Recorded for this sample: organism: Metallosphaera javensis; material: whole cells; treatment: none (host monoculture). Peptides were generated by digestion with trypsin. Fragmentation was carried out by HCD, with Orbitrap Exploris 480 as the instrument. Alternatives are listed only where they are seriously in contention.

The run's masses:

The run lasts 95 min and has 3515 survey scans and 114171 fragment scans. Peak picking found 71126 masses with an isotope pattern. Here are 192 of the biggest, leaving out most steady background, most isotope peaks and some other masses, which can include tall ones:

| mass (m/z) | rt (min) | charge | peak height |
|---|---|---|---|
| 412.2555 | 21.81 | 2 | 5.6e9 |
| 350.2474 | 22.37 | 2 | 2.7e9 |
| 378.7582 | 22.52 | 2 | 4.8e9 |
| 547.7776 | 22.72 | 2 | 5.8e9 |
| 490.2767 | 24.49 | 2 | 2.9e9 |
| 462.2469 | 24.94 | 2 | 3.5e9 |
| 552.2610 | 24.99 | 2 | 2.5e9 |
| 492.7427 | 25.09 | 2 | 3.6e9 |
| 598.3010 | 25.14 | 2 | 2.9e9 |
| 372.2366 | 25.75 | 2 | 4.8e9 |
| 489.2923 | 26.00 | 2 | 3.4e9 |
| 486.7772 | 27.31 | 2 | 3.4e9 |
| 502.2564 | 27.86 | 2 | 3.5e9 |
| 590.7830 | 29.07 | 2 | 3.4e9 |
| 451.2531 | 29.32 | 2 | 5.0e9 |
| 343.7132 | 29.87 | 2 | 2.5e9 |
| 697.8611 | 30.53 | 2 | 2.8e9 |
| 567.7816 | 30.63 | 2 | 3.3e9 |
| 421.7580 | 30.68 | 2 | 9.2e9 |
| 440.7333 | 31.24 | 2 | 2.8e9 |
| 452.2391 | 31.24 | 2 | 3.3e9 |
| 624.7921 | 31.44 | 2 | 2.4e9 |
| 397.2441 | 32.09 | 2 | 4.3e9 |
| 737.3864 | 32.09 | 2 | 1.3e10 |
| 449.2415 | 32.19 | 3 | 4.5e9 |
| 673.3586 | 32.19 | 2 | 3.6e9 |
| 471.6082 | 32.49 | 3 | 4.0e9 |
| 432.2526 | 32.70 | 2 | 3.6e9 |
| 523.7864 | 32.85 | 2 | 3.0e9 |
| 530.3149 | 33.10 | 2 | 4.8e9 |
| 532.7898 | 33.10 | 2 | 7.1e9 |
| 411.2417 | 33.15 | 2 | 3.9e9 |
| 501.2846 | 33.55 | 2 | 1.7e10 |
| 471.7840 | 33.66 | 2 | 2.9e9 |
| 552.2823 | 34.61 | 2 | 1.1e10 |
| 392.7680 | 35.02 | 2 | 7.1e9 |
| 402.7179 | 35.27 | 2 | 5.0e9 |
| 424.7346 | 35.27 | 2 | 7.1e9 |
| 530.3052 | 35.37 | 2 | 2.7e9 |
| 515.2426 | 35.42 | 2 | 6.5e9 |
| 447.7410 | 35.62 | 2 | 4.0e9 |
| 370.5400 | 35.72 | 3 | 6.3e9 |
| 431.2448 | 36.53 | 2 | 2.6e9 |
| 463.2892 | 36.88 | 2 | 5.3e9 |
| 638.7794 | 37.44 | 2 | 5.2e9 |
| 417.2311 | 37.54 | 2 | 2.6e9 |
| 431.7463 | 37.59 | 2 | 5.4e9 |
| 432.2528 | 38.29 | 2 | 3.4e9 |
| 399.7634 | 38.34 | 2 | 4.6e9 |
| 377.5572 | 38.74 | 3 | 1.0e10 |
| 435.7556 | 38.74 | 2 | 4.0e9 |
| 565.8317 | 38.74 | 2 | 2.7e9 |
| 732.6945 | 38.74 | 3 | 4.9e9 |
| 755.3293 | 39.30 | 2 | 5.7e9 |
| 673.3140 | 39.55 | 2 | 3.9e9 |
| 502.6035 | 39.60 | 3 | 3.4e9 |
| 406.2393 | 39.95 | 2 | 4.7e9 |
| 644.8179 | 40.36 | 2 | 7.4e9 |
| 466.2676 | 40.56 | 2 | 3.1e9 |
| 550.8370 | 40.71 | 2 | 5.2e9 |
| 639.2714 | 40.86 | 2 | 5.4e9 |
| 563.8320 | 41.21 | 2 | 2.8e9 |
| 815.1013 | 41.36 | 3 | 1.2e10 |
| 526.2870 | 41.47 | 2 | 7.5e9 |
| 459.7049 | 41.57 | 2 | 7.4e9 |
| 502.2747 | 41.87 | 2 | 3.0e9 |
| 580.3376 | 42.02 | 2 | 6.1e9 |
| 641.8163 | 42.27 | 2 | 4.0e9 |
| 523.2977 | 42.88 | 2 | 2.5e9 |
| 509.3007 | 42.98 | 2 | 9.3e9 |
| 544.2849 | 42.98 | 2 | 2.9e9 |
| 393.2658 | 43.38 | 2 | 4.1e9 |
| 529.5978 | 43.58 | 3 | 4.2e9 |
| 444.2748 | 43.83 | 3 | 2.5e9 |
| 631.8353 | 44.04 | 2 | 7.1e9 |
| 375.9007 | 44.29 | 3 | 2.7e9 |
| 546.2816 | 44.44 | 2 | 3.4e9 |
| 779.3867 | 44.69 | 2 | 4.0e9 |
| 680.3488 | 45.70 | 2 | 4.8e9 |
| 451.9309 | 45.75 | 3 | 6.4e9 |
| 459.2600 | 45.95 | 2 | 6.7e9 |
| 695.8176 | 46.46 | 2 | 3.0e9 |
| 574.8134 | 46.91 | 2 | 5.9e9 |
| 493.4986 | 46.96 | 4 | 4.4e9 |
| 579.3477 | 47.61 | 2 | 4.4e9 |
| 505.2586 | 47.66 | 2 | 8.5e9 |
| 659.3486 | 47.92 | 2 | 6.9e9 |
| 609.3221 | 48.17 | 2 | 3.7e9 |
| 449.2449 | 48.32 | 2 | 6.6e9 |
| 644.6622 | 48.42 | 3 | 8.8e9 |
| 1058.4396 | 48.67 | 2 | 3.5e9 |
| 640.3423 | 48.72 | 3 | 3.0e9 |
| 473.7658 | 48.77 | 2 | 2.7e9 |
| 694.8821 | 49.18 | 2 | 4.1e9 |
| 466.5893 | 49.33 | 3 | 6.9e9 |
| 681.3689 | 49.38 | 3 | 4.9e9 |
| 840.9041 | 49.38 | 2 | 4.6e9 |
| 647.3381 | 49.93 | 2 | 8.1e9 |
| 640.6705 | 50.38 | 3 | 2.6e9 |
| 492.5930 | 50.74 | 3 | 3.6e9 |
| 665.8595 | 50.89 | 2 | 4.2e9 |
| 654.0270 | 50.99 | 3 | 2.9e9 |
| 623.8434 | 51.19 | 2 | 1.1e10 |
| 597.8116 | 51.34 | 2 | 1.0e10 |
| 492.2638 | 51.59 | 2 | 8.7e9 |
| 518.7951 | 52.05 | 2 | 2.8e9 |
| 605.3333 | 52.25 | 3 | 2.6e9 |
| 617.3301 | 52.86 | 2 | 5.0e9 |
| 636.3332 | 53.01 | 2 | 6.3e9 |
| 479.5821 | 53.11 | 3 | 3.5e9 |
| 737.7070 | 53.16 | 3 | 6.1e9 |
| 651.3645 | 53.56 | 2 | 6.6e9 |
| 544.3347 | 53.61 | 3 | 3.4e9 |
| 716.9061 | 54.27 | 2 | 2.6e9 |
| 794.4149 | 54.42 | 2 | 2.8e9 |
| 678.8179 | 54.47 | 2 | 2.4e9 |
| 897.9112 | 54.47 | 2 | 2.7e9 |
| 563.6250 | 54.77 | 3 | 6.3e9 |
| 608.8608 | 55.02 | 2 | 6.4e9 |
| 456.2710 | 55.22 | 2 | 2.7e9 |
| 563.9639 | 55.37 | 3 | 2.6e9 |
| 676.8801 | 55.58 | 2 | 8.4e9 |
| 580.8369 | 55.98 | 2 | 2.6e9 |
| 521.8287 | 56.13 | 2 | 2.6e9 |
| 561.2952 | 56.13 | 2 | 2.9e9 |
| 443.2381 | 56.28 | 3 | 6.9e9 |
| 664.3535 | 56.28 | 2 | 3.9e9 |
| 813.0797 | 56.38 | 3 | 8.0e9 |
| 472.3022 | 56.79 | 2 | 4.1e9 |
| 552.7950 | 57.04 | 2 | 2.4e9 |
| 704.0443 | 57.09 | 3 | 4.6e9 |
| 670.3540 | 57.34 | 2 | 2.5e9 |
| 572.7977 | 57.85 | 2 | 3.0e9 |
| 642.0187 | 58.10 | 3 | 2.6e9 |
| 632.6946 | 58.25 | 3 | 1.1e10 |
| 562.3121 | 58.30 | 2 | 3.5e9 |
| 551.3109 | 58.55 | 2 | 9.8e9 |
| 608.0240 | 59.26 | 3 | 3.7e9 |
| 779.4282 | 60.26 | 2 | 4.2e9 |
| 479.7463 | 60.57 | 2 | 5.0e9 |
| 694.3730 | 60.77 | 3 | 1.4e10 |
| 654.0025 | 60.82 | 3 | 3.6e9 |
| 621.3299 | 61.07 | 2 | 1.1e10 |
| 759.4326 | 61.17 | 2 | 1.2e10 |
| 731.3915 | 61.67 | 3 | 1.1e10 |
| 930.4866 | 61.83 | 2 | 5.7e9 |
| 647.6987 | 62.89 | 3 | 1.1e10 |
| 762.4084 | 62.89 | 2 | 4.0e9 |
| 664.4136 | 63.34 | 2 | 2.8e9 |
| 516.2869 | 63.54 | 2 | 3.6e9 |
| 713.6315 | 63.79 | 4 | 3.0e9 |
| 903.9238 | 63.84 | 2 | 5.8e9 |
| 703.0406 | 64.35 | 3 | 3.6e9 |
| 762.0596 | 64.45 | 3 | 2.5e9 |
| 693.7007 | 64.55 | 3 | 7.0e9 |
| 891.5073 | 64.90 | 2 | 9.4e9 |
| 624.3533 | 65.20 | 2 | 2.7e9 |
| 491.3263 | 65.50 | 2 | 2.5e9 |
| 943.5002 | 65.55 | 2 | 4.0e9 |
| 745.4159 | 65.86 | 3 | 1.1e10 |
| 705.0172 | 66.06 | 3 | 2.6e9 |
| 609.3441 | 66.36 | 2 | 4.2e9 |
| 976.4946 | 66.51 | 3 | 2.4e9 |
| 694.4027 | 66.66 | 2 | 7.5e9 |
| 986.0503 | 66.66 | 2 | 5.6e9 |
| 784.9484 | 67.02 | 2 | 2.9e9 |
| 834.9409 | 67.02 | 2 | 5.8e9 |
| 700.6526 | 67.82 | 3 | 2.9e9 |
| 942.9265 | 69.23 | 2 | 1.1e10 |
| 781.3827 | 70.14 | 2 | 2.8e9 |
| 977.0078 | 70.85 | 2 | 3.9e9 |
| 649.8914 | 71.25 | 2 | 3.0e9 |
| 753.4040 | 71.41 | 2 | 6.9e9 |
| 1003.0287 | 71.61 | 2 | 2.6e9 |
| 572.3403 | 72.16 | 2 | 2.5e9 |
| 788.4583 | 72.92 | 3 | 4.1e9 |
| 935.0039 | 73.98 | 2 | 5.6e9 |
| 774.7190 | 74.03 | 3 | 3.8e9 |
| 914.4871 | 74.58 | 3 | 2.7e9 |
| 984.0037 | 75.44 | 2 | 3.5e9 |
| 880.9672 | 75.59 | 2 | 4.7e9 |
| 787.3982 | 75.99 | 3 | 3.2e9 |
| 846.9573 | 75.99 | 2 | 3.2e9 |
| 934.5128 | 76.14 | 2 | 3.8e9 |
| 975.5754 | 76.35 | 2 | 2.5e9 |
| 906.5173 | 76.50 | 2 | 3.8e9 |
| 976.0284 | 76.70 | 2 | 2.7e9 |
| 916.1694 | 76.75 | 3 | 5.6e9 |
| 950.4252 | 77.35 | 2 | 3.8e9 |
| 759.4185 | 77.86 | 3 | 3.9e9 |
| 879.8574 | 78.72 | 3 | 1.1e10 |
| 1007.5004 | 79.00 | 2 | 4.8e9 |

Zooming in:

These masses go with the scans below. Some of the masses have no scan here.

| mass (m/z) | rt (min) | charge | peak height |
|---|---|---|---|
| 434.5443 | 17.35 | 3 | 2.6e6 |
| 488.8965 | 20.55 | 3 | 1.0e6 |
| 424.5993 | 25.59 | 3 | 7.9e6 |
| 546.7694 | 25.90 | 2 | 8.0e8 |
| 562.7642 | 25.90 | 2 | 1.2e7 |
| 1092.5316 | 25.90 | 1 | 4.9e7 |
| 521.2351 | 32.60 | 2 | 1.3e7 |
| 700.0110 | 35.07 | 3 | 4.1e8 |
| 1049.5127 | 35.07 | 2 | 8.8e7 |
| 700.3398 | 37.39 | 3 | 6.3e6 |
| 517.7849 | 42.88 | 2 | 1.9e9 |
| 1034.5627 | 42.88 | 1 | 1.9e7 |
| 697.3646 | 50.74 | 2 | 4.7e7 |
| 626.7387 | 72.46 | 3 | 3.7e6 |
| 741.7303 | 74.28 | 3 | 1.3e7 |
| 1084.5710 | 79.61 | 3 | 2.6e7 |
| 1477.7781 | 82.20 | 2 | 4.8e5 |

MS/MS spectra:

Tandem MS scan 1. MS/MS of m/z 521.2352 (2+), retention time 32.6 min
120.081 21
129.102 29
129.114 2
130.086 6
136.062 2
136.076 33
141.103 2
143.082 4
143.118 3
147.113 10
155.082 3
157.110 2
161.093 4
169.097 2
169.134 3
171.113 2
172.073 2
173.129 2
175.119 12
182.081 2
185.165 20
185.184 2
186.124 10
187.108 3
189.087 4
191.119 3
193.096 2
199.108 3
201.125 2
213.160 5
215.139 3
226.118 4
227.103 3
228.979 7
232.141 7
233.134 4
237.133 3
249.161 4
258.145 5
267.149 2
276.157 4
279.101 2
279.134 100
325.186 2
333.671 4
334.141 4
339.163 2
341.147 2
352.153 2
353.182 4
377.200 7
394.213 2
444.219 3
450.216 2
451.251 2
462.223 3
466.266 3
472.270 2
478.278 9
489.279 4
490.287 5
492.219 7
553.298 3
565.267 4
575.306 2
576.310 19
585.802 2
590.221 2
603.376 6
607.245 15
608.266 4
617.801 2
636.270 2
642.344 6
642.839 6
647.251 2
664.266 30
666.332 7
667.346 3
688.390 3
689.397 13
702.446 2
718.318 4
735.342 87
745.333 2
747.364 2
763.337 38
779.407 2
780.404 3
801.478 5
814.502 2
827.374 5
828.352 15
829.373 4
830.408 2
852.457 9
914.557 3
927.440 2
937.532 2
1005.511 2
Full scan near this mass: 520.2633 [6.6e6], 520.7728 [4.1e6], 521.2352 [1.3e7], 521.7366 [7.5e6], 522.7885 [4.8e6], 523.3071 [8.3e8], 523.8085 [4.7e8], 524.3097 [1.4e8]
Marked peaks:
- 182.081: y1+ +Y
- 279.134: y2+ +P
- 828.352: y7+
- 377.200: b3+ +RGY
- 492.219: b4+ +D
- 607.245: b5+ +D
- 664.266: b6+ +G
- 763.337: b7+ +V
- 590.221: b5-NH3+
- 647.251: b6-NH3+
- 745.333: b7-H2O+
- 129.114: a1+
- 636.270: a6+
- 735.342: a7+
- 136.076: imm. Y
Sequence: RGYDDGVPY, 99%

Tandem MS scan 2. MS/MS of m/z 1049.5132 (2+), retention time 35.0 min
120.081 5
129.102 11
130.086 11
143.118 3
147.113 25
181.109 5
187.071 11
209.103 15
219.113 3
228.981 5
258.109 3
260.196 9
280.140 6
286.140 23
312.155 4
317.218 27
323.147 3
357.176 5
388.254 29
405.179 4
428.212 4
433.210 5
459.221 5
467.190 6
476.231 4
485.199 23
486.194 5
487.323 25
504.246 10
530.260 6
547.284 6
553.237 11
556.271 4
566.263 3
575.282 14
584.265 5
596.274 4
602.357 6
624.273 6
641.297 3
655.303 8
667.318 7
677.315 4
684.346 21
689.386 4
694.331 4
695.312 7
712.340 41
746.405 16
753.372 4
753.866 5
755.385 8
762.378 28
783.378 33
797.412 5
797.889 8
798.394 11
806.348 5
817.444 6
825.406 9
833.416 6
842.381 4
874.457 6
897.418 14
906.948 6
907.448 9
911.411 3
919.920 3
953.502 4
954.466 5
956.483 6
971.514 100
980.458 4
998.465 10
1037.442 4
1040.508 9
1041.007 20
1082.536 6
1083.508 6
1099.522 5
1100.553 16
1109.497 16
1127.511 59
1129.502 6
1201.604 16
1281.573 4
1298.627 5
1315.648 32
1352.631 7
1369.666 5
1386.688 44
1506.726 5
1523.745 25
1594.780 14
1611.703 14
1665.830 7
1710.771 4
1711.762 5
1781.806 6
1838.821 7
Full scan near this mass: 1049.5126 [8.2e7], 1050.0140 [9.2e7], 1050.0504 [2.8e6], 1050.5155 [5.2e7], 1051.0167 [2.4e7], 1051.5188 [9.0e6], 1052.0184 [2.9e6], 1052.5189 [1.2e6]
Marked peaks:
- 147.113: y1+ +K
- 260.196: y2+ +I
- 317.218: y3+ +G
- 388.254: y4+ +A
- 487.323: y5+ +V
- 602.357: y6+ +D
- 689.386: y7+ +S
- 746.405: y8+ +G
- 817.444: y9+ +A
- 874.457: y10+ +G
- 971.514: y11+ +P
- 1100.553: y12+ +E
- 1201.604: y13+ +T
- 1315.648: y14+ +N
- 1386.688: y15+ +A
- 1523.745: y16+ +H
- 762.378: y16++
- 1594.780: y17+ +A
- 797.889: y17++
- 1665.830: y18+ +A
- 833.416: y18++
- 906.948: y19++ +F
- 956.483: y20++ +V
- 187.071: b2+ +GE
- 286.140: b3+ +V
- 433.210: b4+ +F
- 504.246: b5+ +A
- 575.282: b6+ +A
- 712.340: b7+ +H
- 783.378: b8+ +A
- 897.418: b9+ +N
- 998.465: b10+ +T
- 1127.511: b11+ +E
- 1281.573: b13+ +PG
- 641.297: b13++
- 1352.631: b14+ +A
- 1611.703: b17+ +GSD
- 806.348: b17++
- 1710.771: b18+ +V
- 1781.806: b19+ +A
- 1838.821: b20+ +G
- 919.920: b20++
- 129.102: y1-H2O+
- 130.086: y1-NH3+
- 953.502: y11-H2O+
- 1082.536: y12-H2O+
- 1298.627: y14-NH3+
- 1369.666: y15-NH3+
- 1506.726: y16-NH3+
- 753.372: y16-H2O++
- 753.866: y16-NH3++
- 694.331: b7-H2O+
- 980.458: b10-H2O+
- 1109.497: b11-H2O+
- 911.411: b20-NH3++
- 547.284: a6+
- 684.346: a7+
- 755.385: a8+
- 1099.522: a11+
- 1040.508: p-H2O++
- 1041.007: p-NH3++
- 181.109: int(AH-CO)
- 209.103: int(AH)
- 219.113: int(FA)
- 280.140: int(AAH)
- 323.147: int(HAN)
- 485.199: int(PGAGSD)
- 120.081: imm. F
- 798.394: y17++ M+1
- 907.448: y19++ M+1
- 1711.762: b18+ M+1
Sequence: GEVFAAHANTEPGAGSDVAGIK, 99%

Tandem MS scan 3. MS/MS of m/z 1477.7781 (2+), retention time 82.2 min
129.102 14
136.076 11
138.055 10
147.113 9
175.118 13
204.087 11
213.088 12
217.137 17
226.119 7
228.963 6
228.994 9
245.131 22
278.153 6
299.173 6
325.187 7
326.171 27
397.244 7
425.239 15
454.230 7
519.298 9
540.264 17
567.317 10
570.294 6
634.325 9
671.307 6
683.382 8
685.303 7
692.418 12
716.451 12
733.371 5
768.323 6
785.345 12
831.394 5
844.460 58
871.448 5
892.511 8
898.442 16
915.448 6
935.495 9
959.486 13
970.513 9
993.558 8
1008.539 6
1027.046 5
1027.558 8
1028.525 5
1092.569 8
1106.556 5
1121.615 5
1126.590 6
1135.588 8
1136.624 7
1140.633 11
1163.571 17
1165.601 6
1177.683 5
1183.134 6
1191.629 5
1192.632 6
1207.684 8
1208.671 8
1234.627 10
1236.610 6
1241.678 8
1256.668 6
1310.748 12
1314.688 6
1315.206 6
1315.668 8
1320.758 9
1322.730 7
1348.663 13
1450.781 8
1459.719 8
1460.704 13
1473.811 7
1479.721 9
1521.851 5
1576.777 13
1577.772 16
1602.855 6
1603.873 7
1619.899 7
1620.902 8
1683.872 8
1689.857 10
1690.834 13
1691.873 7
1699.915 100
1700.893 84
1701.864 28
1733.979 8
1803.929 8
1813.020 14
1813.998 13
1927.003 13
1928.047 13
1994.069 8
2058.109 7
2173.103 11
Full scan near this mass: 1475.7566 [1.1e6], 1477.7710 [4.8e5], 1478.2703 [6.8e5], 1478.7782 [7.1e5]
Marked peaks:
- 175.118: y1+ +R
- 692.418: y6+
- 892.511: y8+ +SI
- 993.558: y9+ +T
- 1140.633: y10+ +F
- 1310.748: y12+ +GL
- 1473.811: y13+ +Y
- 1602.855: y14+ +E
- 1699.915: y15+ +P
- 1813.020: y16+ +L
- 1927.003: y17+ +N
- 2058.109: y18+ +M
- 2173.103: y19+ +D
- 245.131: b2+ +MI
- 570.294: b5+ +IPD
- 683.382: b6+ +L
- 1028.525: b9+ +VDM
- 217.137: a2+
- 325.187: int(NLP)
- 326.171: int(IPD)
- 425.239: int(PDLV)
- 454.230: int(NLPE)
- 540.264: int(PDLVD)
- 671.307: int(PDLVDM)
- 136.076: imm. Y
Sequence: MIIPDLVDMNLPEYGLFTSIGIFSIR, 99%

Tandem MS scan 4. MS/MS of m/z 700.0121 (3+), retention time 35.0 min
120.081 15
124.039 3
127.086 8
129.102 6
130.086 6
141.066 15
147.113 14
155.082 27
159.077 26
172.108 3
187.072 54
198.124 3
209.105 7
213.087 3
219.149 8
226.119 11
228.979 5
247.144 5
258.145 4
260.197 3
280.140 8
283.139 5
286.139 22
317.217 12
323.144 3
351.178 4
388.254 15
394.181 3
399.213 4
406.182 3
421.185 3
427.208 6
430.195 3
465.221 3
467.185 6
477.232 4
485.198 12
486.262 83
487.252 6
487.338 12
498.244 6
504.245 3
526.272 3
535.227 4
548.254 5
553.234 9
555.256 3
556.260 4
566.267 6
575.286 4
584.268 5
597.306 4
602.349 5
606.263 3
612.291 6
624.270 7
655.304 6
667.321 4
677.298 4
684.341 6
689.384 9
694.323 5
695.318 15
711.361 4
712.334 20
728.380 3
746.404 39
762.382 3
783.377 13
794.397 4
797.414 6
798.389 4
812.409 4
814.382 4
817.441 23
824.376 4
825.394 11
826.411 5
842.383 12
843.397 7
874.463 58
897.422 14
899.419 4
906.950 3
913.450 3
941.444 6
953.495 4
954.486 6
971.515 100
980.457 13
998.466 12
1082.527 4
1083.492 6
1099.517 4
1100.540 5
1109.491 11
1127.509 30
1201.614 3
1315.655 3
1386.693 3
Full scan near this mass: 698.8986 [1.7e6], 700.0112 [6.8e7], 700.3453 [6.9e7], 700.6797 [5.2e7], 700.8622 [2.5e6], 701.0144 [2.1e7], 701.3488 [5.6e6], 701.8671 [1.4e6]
Same neutral mass as scan 2, at another charge and at about the same time. The peaks in common include scan 2's y9+, y10+, y11+, y13+, y14+, y15+, y16++ and y19++.
Marked peaks:
- 147.113: y1+ +K
- 260.197: y2+ +I
- 317.217: y3+ +G
- 388.254: y4+ +A
- 602.349: y6+ +DV
- 689.384: y7+ +S
- 746.404: y8+ +G
- 817.441: y9+ +A
- 874.463: y10+ +G
- 971.515: y11+ +P
- 486.262: y11++
- 1201.614: y13+ +TE
- 1315.655: y14+ +N
- 1386.693: y15+ +A
- 762.382: y16++ +H
- 906.950: y19++ +FAA
- 187.072: b2+ +GE
- 286.139: b3+ +V
- 504.245: b5+ +FA
- 575.286: b6+ +A
- 712.334: b7+ +H
- 783.377: b8+ +A
- 897.422: b9+ +N
- 998.466: b10+ +T
- 1127.509: b11+ +E
- 129.102: y1-H2O+
- 130.086: y1-NH3+
- 953.495: y11-H2O+
- 954.486: y11-NH3+
- 980.457: b10-H2O+
- 1109.491: b11-H2O+
- 555.256: b11-H2O++
- 159.077: a2+
- 258.145: a3+
- 684.341: a7+
- 1099.517: a11+
- 127.086: int(PG-CO)
- 155.082: int(PG)
- 209.105: int(AH)
- 219.149: int(VF-CO)
- 226.119: int(PGA)
- 247.144: int(VF)
- 280.140: int(AAH)
- 283.139: int(PGAG)
- 323.144: int(HAN)
- 351.178: int(AAHA)
- 394.181: int(AHAN)
- 427.208: int(FAAH)
- 485.198: int(PGAGSD)
- 120.081: imm. F
Sequence: GEVFAAHANTEPGAGSDVAGIK, 99%

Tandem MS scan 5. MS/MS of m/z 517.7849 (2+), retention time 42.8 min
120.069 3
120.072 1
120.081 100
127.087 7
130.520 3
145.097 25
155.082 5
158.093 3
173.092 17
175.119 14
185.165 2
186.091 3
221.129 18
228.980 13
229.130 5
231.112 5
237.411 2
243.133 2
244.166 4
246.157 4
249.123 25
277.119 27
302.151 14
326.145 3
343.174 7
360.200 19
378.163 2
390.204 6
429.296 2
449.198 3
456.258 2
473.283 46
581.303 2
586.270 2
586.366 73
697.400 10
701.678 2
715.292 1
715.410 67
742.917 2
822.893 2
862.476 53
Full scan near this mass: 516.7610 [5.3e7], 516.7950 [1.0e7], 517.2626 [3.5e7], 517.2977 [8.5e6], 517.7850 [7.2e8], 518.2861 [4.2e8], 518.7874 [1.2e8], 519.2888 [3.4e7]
Marked peaks:
- 175.119: y1+ +R
- 246.157: y2+ +A
- 360.200: y3+ +N
- 473.283: y4+ +I
- 586.366: y5+ +L
- 715.410: y6+ +E
- 862.476: y7+ +F
- 173.092: b2+ +AT
- 449.198: b4+ +FE
- 158.093: y1-NH3+
- 229.130: y2-NH3+
- 343.174: y3-NH3+
- 456.258: y4-NH3+
- 697.400: y6-H2O+
- 155.082: b2-H2O+
- 302.151: b3-H2O+
- 145.097: a2+
- 221.129: int(TF-CO)
- 231.112: int(TF-H2O)
- 243.133: int(EL)
- 249.123: int(TF)
- 277.119: int(FE)
- 378.163: int(TFE)
- 390.204: int(FEL)
- 120.081: imm. F
Sequence: ATFELINAR, 99%

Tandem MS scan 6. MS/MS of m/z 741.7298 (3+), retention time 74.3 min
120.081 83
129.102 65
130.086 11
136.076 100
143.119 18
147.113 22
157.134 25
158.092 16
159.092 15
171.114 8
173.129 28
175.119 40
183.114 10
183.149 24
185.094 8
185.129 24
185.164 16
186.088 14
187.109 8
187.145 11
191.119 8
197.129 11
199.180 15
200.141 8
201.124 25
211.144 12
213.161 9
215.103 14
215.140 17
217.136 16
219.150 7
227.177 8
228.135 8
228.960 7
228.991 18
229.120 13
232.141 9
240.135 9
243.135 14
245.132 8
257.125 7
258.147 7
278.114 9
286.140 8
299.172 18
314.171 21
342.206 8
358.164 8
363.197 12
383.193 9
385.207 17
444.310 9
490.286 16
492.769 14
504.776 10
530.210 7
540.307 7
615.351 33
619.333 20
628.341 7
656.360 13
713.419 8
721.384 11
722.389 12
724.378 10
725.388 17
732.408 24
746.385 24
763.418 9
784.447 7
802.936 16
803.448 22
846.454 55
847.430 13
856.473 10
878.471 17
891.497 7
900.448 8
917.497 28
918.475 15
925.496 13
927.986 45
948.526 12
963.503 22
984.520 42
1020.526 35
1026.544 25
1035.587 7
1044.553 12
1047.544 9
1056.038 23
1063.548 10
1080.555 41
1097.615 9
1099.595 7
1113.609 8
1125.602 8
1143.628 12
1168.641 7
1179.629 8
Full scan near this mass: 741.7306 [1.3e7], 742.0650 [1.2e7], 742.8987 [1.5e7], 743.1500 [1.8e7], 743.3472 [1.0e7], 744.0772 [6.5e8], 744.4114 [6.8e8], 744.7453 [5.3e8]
Marked peaks:
- 147.113: y1+ +K
- 490.286: y4+ +TLE
- 619.333: y5+ +E
- 732.408: y6+ +L
- 803.448: y7+ +A
- 917.497: y8+ +N
- 1080.555: y9+ +Y
- 1179.629: y10+ +V
- 656.360: b6+
- 856.473: b8+ +SL
- 1044.553: b10+ +ST
- 1143.628: b11+ +V
- 746.385: b14++ +YNA
- 802.936: b15++ +L
- 129.102: y1-H2O+
- 130.086: y1-NH3+
- 258.147: y2-H2O+
- 1063.548: y9-NH3+
- 725.388: b7-H2O+
- 363.197: b7-H2O++
- 925.496: b9-H2O+
- 1026.544: b10-H2O+
- 1125.602: b11-H2O+
- 299.172: int(NAL)
- 314.171: int(ALE)
- 385.207: int(PSIS)
- 136.076: imm. Y
Sequence: KTEPSISLSTVYNALETLEK, 99%

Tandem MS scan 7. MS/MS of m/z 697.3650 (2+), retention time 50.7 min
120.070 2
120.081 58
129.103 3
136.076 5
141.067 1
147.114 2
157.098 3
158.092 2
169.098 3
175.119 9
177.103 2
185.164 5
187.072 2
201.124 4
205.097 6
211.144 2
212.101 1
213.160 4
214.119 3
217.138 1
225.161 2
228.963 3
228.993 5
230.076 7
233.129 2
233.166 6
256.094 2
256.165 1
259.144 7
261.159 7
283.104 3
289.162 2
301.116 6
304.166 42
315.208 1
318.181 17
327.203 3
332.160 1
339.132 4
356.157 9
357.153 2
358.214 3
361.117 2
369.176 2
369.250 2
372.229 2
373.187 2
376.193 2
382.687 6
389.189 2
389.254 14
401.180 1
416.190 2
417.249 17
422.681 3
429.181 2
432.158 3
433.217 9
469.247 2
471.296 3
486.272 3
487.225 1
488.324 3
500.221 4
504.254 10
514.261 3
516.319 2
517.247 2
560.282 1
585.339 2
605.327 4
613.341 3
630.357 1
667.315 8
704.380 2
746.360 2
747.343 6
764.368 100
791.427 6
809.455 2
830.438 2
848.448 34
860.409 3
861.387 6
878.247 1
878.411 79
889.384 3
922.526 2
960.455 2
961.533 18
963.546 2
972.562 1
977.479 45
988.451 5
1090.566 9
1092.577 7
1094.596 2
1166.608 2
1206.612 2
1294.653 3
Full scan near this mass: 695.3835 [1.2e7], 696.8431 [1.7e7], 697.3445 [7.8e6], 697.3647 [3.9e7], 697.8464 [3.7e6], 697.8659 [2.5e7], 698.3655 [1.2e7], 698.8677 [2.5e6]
Marked peaks:
- 175.119: y1+ +R
- 289.162: y3+ +GG
- 376.193: y4+ +S
- 433.217: y5+ +G
- 504.254: y6+ +A
- 667.315: y7+ +Y
- 764.368: y8+ +P
- 382.687: y8++
- 878.411: y9+ +N
- 977.479: y10+ +V
- 1090.566: y11+ +L
- 1294.653: y13+ +GF
- 157.098: b2+ +VG
- 304.166: b3+ +F
- 417.249: b4+ +L
- 516.319: b5+ +V
- 630.357: b6+ +N
- 158.092: y1-NH3+
- 416.190: y5-NH3+
- 487.225: y6-NH3+
- 746.360: y8-H2O+
- 747.343: y8-NH3+
- 860.409: y9-H2O+
- 861.387: y9-NH3+
- 960.455: y10-NH3+
- 613.341: b6-NH3+
- 129.103: a2+
- 389.254: a4+
- 488.324: a5+
- 177.103: int(GF-CO)
- 185.164: int(LV-CO)
- 205.097: int(GF)
- 212.101: int(NP)
- 213.160: int(LV)
- 214.119: int(VN)
- 233.166: int(FL-CO)
- 261.159: int(FL)
- 318.181: int(GFL)
- 327.203: int(LVN)
- 332.160: int(PYA)
- 120.081: imm. F
- 136.076: imm. Y
Sequence: VGFLVNPYAGSGGR, 99%

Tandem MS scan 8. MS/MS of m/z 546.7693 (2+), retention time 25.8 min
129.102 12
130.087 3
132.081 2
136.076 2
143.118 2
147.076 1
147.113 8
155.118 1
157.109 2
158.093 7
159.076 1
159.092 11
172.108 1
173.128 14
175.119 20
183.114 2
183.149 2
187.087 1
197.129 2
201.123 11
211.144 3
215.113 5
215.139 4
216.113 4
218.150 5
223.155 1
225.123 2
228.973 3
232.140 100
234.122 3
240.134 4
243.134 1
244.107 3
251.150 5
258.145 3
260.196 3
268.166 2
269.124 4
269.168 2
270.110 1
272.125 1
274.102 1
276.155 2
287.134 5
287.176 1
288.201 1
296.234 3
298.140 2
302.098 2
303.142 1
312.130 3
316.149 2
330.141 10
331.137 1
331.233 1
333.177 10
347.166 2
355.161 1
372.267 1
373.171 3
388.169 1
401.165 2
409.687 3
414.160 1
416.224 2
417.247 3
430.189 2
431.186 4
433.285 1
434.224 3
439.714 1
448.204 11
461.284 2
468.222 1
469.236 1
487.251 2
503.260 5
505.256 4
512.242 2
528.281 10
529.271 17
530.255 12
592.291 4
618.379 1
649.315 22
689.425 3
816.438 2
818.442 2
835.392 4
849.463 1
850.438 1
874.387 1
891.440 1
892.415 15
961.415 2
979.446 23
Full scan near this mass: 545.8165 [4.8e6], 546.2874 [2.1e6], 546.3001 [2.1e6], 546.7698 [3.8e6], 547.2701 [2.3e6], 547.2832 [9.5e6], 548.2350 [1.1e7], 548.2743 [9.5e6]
Marked peaks:
- 147.113: y1+ +K
- 218.150: y2+ +A
- 434.224: y4+ +SE
- 505.256: y5+ +A
- 592.291: y6+ +S
- 649.315: y7+ +G
- 835.392: y8+ +W
- 892.415: y9+ +G
- 979.446: y10+ +S
- 201.123: b2+ +IS
- 258.145: b3+ +G
- 129.102: y1-H2O+
- 130.087: y1-NH3+
- 487.251: y5-H2O+
- 409.687: y8-NH3++
- 183.114: b2-H2O+
- 240.134: b3-H2O+
- 173.128: a2+
- 331.137: int(SGW)
- 159.092: imm. W
Sequence: ISGWGSASEAK, 99%

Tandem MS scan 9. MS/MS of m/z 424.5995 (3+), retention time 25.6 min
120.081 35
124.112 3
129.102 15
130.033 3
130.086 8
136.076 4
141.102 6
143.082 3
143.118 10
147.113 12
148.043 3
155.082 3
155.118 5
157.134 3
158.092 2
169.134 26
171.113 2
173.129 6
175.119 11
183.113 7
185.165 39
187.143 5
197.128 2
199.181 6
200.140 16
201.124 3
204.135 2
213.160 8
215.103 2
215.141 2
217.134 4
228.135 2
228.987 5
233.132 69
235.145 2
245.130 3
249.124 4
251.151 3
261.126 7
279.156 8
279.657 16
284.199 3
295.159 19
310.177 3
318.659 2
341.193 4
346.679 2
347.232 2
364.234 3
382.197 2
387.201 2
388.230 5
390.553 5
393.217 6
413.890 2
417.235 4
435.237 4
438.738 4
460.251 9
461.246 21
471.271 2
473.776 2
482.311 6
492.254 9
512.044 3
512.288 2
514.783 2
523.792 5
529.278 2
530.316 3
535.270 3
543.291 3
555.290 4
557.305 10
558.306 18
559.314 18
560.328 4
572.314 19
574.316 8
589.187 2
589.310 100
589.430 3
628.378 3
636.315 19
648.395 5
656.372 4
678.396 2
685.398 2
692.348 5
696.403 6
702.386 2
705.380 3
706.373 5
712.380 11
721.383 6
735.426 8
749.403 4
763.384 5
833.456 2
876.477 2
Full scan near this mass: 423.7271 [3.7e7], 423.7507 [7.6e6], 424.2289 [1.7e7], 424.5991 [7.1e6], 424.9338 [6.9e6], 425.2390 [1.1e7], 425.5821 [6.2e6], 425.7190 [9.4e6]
Marked peaks:
- 147.113: y1+ +K
- 696.403: y6+
- 833.456: y7+ +H
- 417.235: y7++
- 473.776: y8++ +L
- 530.316: y9++ +L
- 213.160: b2+ +VI
- 129.102: y1-H2O+
- 130.086: y1-NH3+
- 678.396: y6-H2O+
- 185.165: a2+
Sequence: VILLHHPTTIK, 90%
Another precursor seems to contribute: NIGIIAHVDHGK, charge 3, m/z 425.24; its peaks: y2+ 204.135, b2+ 228.135, y3+ 341.193, y5+ 555.290, y6+ 692.348, y7+ 763.384

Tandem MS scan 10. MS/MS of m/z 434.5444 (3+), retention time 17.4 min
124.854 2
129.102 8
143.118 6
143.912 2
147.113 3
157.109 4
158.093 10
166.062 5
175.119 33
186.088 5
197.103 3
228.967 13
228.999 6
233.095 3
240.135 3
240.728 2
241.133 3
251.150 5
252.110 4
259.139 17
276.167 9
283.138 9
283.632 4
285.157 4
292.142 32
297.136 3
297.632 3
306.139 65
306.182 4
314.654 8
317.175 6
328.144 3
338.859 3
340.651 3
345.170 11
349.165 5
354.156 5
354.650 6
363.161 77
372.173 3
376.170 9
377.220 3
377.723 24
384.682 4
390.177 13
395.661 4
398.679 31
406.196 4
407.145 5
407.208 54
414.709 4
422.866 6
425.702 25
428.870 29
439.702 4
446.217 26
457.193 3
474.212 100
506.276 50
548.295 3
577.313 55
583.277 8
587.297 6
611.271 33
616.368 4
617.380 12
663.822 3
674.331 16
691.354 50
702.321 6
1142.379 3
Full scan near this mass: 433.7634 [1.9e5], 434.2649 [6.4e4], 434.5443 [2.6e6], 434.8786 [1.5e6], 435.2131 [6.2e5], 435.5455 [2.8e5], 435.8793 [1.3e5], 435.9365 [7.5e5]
Marked peaks:
- 276.167: y2+ +SR(+14.02)
- 407.208: y3+ +M
- 506.276: y4+ +V
- 577.313: y5+ +A
- 691.354: y6+ +N
- 414.709: y7++ +H
- 345.170: b3+ +RGM
- 474.212: b4+ +E
- 611.271: b5+ +H
- 306.139: b5++
- 363.161: b6++ +N
- 398.679: b7++ +A
- 259.139: y2-NH3+
- 390.177: y3-NH3+
- 674.331: y6-NH3+
- 406.196: y7-NH3++
- 197.103: b2-NH3+
- 328.144: b3-NH3+
- 297.136: b5-H2O++
- 354.156: b6-H2O++
- 354.650: b6-NH3++
- 439.702: b8-NH3++
- 317.175: a3+
- 446.217: a4+
- 583.277: a5+
- 428.870: p-NH3+++
- 158.093: int(NA-CO)
- 186.088: int(NA)
- 252.110: int(HN)
- 285.157: int(NAV)
Sequence: RGMEHNAVMSR(+14.02), 30%

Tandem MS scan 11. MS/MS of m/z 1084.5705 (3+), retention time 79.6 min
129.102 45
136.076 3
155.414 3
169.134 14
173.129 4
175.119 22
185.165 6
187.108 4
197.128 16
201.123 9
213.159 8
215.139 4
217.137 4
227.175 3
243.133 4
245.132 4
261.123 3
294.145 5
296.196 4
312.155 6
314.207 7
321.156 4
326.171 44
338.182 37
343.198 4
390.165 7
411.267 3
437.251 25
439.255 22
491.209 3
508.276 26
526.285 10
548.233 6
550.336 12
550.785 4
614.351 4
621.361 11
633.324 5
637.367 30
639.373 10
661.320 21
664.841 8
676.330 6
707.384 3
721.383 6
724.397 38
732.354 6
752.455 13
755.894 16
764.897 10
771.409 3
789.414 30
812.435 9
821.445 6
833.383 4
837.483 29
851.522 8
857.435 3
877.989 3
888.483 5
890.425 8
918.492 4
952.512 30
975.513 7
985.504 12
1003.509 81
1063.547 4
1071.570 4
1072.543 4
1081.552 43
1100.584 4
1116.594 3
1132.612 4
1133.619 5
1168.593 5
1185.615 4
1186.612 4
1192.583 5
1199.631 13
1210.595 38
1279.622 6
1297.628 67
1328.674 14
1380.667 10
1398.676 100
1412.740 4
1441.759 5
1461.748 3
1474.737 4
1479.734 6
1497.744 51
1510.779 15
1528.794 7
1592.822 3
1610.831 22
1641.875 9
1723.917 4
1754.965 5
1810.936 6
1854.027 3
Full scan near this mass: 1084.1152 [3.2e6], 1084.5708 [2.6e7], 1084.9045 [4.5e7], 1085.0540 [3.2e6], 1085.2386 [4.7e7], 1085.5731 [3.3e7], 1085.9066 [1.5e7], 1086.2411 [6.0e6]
Marked peaks: none made
Sequence: not identified

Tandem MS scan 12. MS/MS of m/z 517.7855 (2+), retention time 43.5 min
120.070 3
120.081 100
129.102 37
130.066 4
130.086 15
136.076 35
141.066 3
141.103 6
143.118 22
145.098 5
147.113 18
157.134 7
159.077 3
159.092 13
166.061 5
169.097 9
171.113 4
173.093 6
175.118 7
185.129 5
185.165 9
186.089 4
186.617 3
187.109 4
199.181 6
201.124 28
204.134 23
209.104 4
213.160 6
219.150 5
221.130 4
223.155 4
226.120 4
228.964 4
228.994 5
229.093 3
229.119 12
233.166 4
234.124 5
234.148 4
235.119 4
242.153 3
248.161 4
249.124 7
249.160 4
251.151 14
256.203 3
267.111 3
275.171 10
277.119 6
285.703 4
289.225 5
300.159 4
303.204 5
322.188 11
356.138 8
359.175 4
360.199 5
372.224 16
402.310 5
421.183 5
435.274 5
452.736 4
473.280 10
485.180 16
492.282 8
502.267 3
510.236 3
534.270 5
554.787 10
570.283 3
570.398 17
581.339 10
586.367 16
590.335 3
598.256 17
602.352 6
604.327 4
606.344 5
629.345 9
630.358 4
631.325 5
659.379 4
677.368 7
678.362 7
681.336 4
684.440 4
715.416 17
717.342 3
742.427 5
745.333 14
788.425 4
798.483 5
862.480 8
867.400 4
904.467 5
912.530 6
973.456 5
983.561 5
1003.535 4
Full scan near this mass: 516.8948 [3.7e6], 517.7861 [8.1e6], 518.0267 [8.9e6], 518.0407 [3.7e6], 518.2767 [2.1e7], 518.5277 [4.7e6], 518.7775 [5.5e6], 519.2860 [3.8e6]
The same precursor as scan 5. Recurring here: that scan's b2+, y1+, y3+, y4+, y5+, y6+ and y7+.
Marked peaks:
- 175.118: y1+ +R
- 360.199: y3+ +NA
- 473.280: y4+ +I
- 586.367: y5+ +L
- 715.416: y6+ +E
- 862.480: y7+ +F
- 173.093: b2+ +AT
- 145.098: a2+
- 120.081: imm. F
Sequence: ATFELINAR, 98%

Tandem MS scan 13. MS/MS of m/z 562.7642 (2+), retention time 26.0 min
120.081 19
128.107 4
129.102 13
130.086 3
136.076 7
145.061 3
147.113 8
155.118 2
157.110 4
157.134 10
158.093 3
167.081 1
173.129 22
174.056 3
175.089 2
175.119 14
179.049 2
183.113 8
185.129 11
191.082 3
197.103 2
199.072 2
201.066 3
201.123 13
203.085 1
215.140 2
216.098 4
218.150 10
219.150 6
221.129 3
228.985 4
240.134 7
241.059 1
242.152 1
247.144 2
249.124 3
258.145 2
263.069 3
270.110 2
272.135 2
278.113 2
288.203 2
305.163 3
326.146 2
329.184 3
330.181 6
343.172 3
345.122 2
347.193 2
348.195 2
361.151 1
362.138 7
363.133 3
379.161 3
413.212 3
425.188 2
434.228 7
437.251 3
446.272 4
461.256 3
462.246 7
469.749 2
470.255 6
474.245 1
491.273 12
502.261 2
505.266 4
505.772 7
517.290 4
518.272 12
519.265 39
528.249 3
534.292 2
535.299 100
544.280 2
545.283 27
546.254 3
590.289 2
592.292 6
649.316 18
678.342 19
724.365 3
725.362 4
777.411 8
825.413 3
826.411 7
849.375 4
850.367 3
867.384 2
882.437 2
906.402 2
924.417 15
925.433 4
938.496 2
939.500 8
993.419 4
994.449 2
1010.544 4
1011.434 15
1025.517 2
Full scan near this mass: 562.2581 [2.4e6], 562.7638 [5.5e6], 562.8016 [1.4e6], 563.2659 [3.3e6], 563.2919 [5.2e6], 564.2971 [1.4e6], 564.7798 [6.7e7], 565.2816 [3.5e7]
Compared with scan 8, this peptide measures about 31.99 Da heavier. Shared peaks include that scan's b2+, b3+, y1+, y2+, y4+, y5+, y6+ and y7+. Moved by the same mass: scan 8's y8+ to 867.384, y9+ to 924.417, y10+ to 1011.434.
Marked peaks:
- 147.113: y1+ +K
- 218.150: y2+ +A
- 347.193: y3+ +E
- 434.228: y4+ +S
- 505.266: y5+ +A
- 592.292: y6+ +S
- 649.316: y7+ +G
- 867.384: y8+ +W(+31.99)
- 924.417: y9+ +G
- 1011.434: y10+ +S
- 201.123: b2+ +IS
- 258.145: b3+ +G
- 129.102: y1-H2O+
- 130.086: y1-NH3+
- 329.184: y3-H2O+
- 849.375: y8-H2O+
- 850.367: y8-NH3+
- 425.188: y8-H2O++
- 906.402: y9-H2O+
- 993.419: y10-H2O+
- 183.113: b2-H2O+
- 240.134: b3-H2O+
- 173.129: a2+
- 216.098: int(GSA)
- 345.122: int(SGW(+31.99)-H2O)
- 363.133: int(SGW(+31.99))
Sequence: ISGW(+31.99)GSASEAK, 90%

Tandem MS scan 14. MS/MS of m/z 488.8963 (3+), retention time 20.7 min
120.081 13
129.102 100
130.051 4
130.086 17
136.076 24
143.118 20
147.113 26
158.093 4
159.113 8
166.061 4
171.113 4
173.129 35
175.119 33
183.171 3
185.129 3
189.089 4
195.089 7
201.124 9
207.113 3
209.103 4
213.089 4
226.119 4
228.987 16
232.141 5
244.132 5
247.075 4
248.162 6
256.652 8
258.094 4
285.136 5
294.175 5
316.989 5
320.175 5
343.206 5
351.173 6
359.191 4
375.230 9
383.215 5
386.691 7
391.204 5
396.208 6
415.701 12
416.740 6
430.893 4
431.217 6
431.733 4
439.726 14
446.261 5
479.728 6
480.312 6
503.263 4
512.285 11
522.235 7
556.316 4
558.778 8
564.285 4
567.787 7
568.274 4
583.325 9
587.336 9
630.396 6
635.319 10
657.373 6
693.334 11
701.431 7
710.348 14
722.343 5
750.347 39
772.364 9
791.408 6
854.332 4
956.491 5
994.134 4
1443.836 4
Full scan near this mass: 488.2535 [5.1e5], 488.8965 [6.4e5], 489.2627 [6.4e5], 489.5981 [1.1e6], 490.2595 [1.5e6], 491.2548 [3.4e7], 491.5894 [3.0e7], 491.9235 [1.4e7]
Marked peaks: none made
Sequence: no confident match

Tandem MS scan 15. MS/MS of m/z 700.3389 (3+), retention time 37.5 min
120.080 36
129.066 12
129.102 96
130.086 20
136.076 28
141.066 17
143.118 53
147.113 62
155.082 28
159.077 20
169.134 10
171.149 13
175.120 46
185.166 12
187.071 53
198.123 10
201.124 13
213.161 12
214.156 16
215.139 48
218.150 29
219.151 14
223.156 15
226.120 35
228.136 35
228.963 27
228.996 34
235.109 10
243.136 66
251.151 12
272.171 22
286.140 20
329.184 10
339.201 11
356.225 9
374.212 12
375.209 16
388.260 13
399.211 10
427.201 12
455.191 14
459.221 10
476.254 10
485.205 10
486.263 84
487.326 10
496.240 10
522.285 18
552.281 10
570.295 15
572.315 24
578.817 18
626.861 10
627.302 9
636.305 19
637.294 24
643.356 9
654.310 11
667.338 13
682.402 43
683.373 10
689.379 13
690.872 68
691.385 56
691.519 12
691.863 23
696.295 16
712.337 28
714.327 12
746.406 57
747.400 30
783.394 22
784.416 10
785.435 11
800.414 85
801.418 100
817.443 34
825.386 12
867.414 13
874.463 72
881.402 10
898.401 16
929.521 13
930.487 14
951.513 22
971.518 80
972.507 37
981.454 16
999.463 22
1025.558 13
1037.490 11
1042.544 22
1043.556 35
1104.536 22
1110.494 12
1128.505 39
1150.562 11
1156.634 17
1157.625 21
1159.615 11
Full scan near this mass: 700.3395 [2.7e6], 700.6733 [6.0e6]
Against scan 4, this peptide measures about 0.98 Da heavier. Shared peaks include scan 4's y1+, y4+, y7+, y8+, y9+, y10+, y11+ and y11++. Moved by the same mass: that scan's b9+ to 898.401, b10+ to 999.463, b11+ to 1128.505.
Marked peaks:
- 147.113: y1+ +K
- 388.260: y4+ +AGI
- 487.326: y5+ +V
- 689.379: y7+ +SD
- 746.406: y8+ +G
- 817.443: y9+ +A
- 874.463: y10+ +G
- 971.518: y11+ +P
- 486.263: y11++
- 187.071: b2+ +GE
- 286.140: b3+ +V
- 712.337: b7+
- 898.401: b9+ +AN(+0.98)
- 999.463: b10+ +T
- 1128.505: b11+ +E
- 129.102: y1-H2O+
- 130.086: y1-NH3+
- 800.414: y9-NH3+
- 825.386: y18-NH3++
- 981.454: b10-H2O+
- 1110.494: b11-H2O+
- 159.077: a2+
- 226.120: int(PGA)
- 228.136: int(VAG)
- 120.080: imm. F
Sequence: GEVFAAHAN(+0.98)TEPGAGSDVAGIK, 98%

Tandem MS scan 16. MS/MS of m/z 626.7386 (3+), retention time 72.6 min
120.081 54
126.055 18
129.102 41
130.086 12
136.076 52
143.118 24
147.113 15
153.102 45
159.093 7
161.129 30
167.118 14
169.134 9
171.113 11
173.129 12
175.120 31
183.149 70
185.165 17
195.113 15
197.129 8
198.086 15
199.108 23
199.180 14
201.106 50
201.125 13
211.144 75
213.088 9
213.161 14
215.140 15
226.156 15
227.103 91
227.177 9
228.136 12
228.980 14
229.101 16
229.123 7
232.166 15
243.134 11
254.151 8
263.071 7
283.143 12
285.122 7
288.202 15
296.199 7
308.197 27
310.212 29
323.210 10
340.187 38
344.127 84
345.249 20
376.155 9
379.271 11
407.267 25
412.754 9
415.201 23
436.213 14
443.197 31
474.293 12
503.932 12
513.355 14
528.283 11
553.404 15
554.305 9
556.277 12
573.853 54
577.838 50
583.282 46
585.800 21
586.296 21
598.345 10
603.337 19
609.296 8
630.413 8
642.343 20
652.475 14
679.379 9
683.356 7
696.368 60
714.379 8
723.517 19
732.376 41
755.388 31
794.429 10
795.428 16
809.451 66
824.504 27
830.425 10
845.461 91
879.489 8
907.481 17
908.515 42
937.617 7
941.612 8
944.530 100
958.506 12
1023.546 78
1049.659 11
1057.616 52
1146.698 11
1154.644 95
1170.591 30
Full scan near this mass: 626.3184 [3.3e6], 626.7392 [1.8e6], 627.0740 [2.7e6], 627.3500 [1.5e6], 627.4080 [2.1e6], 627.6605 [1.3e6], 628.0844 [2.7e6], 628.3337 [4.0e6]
Marked peaks:
- 147.113: y1+ +K
- 630.413: y6+
- 941.612: y9+ +PTI
- 553.404: b5+
- 652.475: b6+ +V
- 723.517: b7+ +A
- 937.617: b9+ +VD
- 129.102: y1-H2O+
- 130.086: y1-NH3+
- 824.504: y16-NH3++
- 197.129: b2-NH3+
- 310.212: b3-NH3+
Sequence: K(+14.02)ALLLVAVDPTITGVLIK, 40%

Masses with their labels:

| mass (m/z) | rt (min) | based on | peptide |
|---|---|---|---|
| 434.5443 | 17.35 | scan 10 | RGMEHNAVMSR(+14.02) (only a guess) |
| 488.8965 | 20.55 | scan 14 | unknown |
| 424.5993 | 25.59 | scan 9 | VILLHHPTTIK |
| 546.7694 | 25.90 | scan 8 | ISGWGSASEAK |
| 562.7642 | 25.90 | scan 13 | ISGW(+31.99)GSASEAK |
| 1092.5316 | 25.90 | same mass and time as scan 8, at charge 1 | ISGWGSASEAK |
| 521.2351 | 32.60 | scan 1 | RGYDDGVPY |
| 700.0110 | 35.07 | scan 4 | GEVFAAHANTEPGAGSDVAGIK |
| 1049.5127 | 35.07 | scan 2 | GEVFAAHANTEPGAGSDVAGIK |
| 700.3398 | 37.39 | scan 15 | GEVFAAHAN(+0.98)TEPGAGSDVAGIK |
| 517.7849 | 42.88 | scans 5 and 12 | ATFELINAR |
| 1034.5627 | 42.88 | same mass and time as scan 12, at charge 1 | ATFELINAR |
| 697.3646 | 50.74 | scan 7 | VGFLVNPYAGSGGR |
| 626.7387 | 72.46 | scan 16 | K(+14.02)ALLLVAVDPTITGVLIK (only a guess) |
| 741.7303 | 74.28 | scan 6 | KTEPSISLSTVYNALETLEK |
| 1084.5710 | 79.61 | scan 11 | unknown |
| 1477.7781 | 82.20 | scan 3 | MIIPDLVDMNLPEYGLFTSIGIFSIR |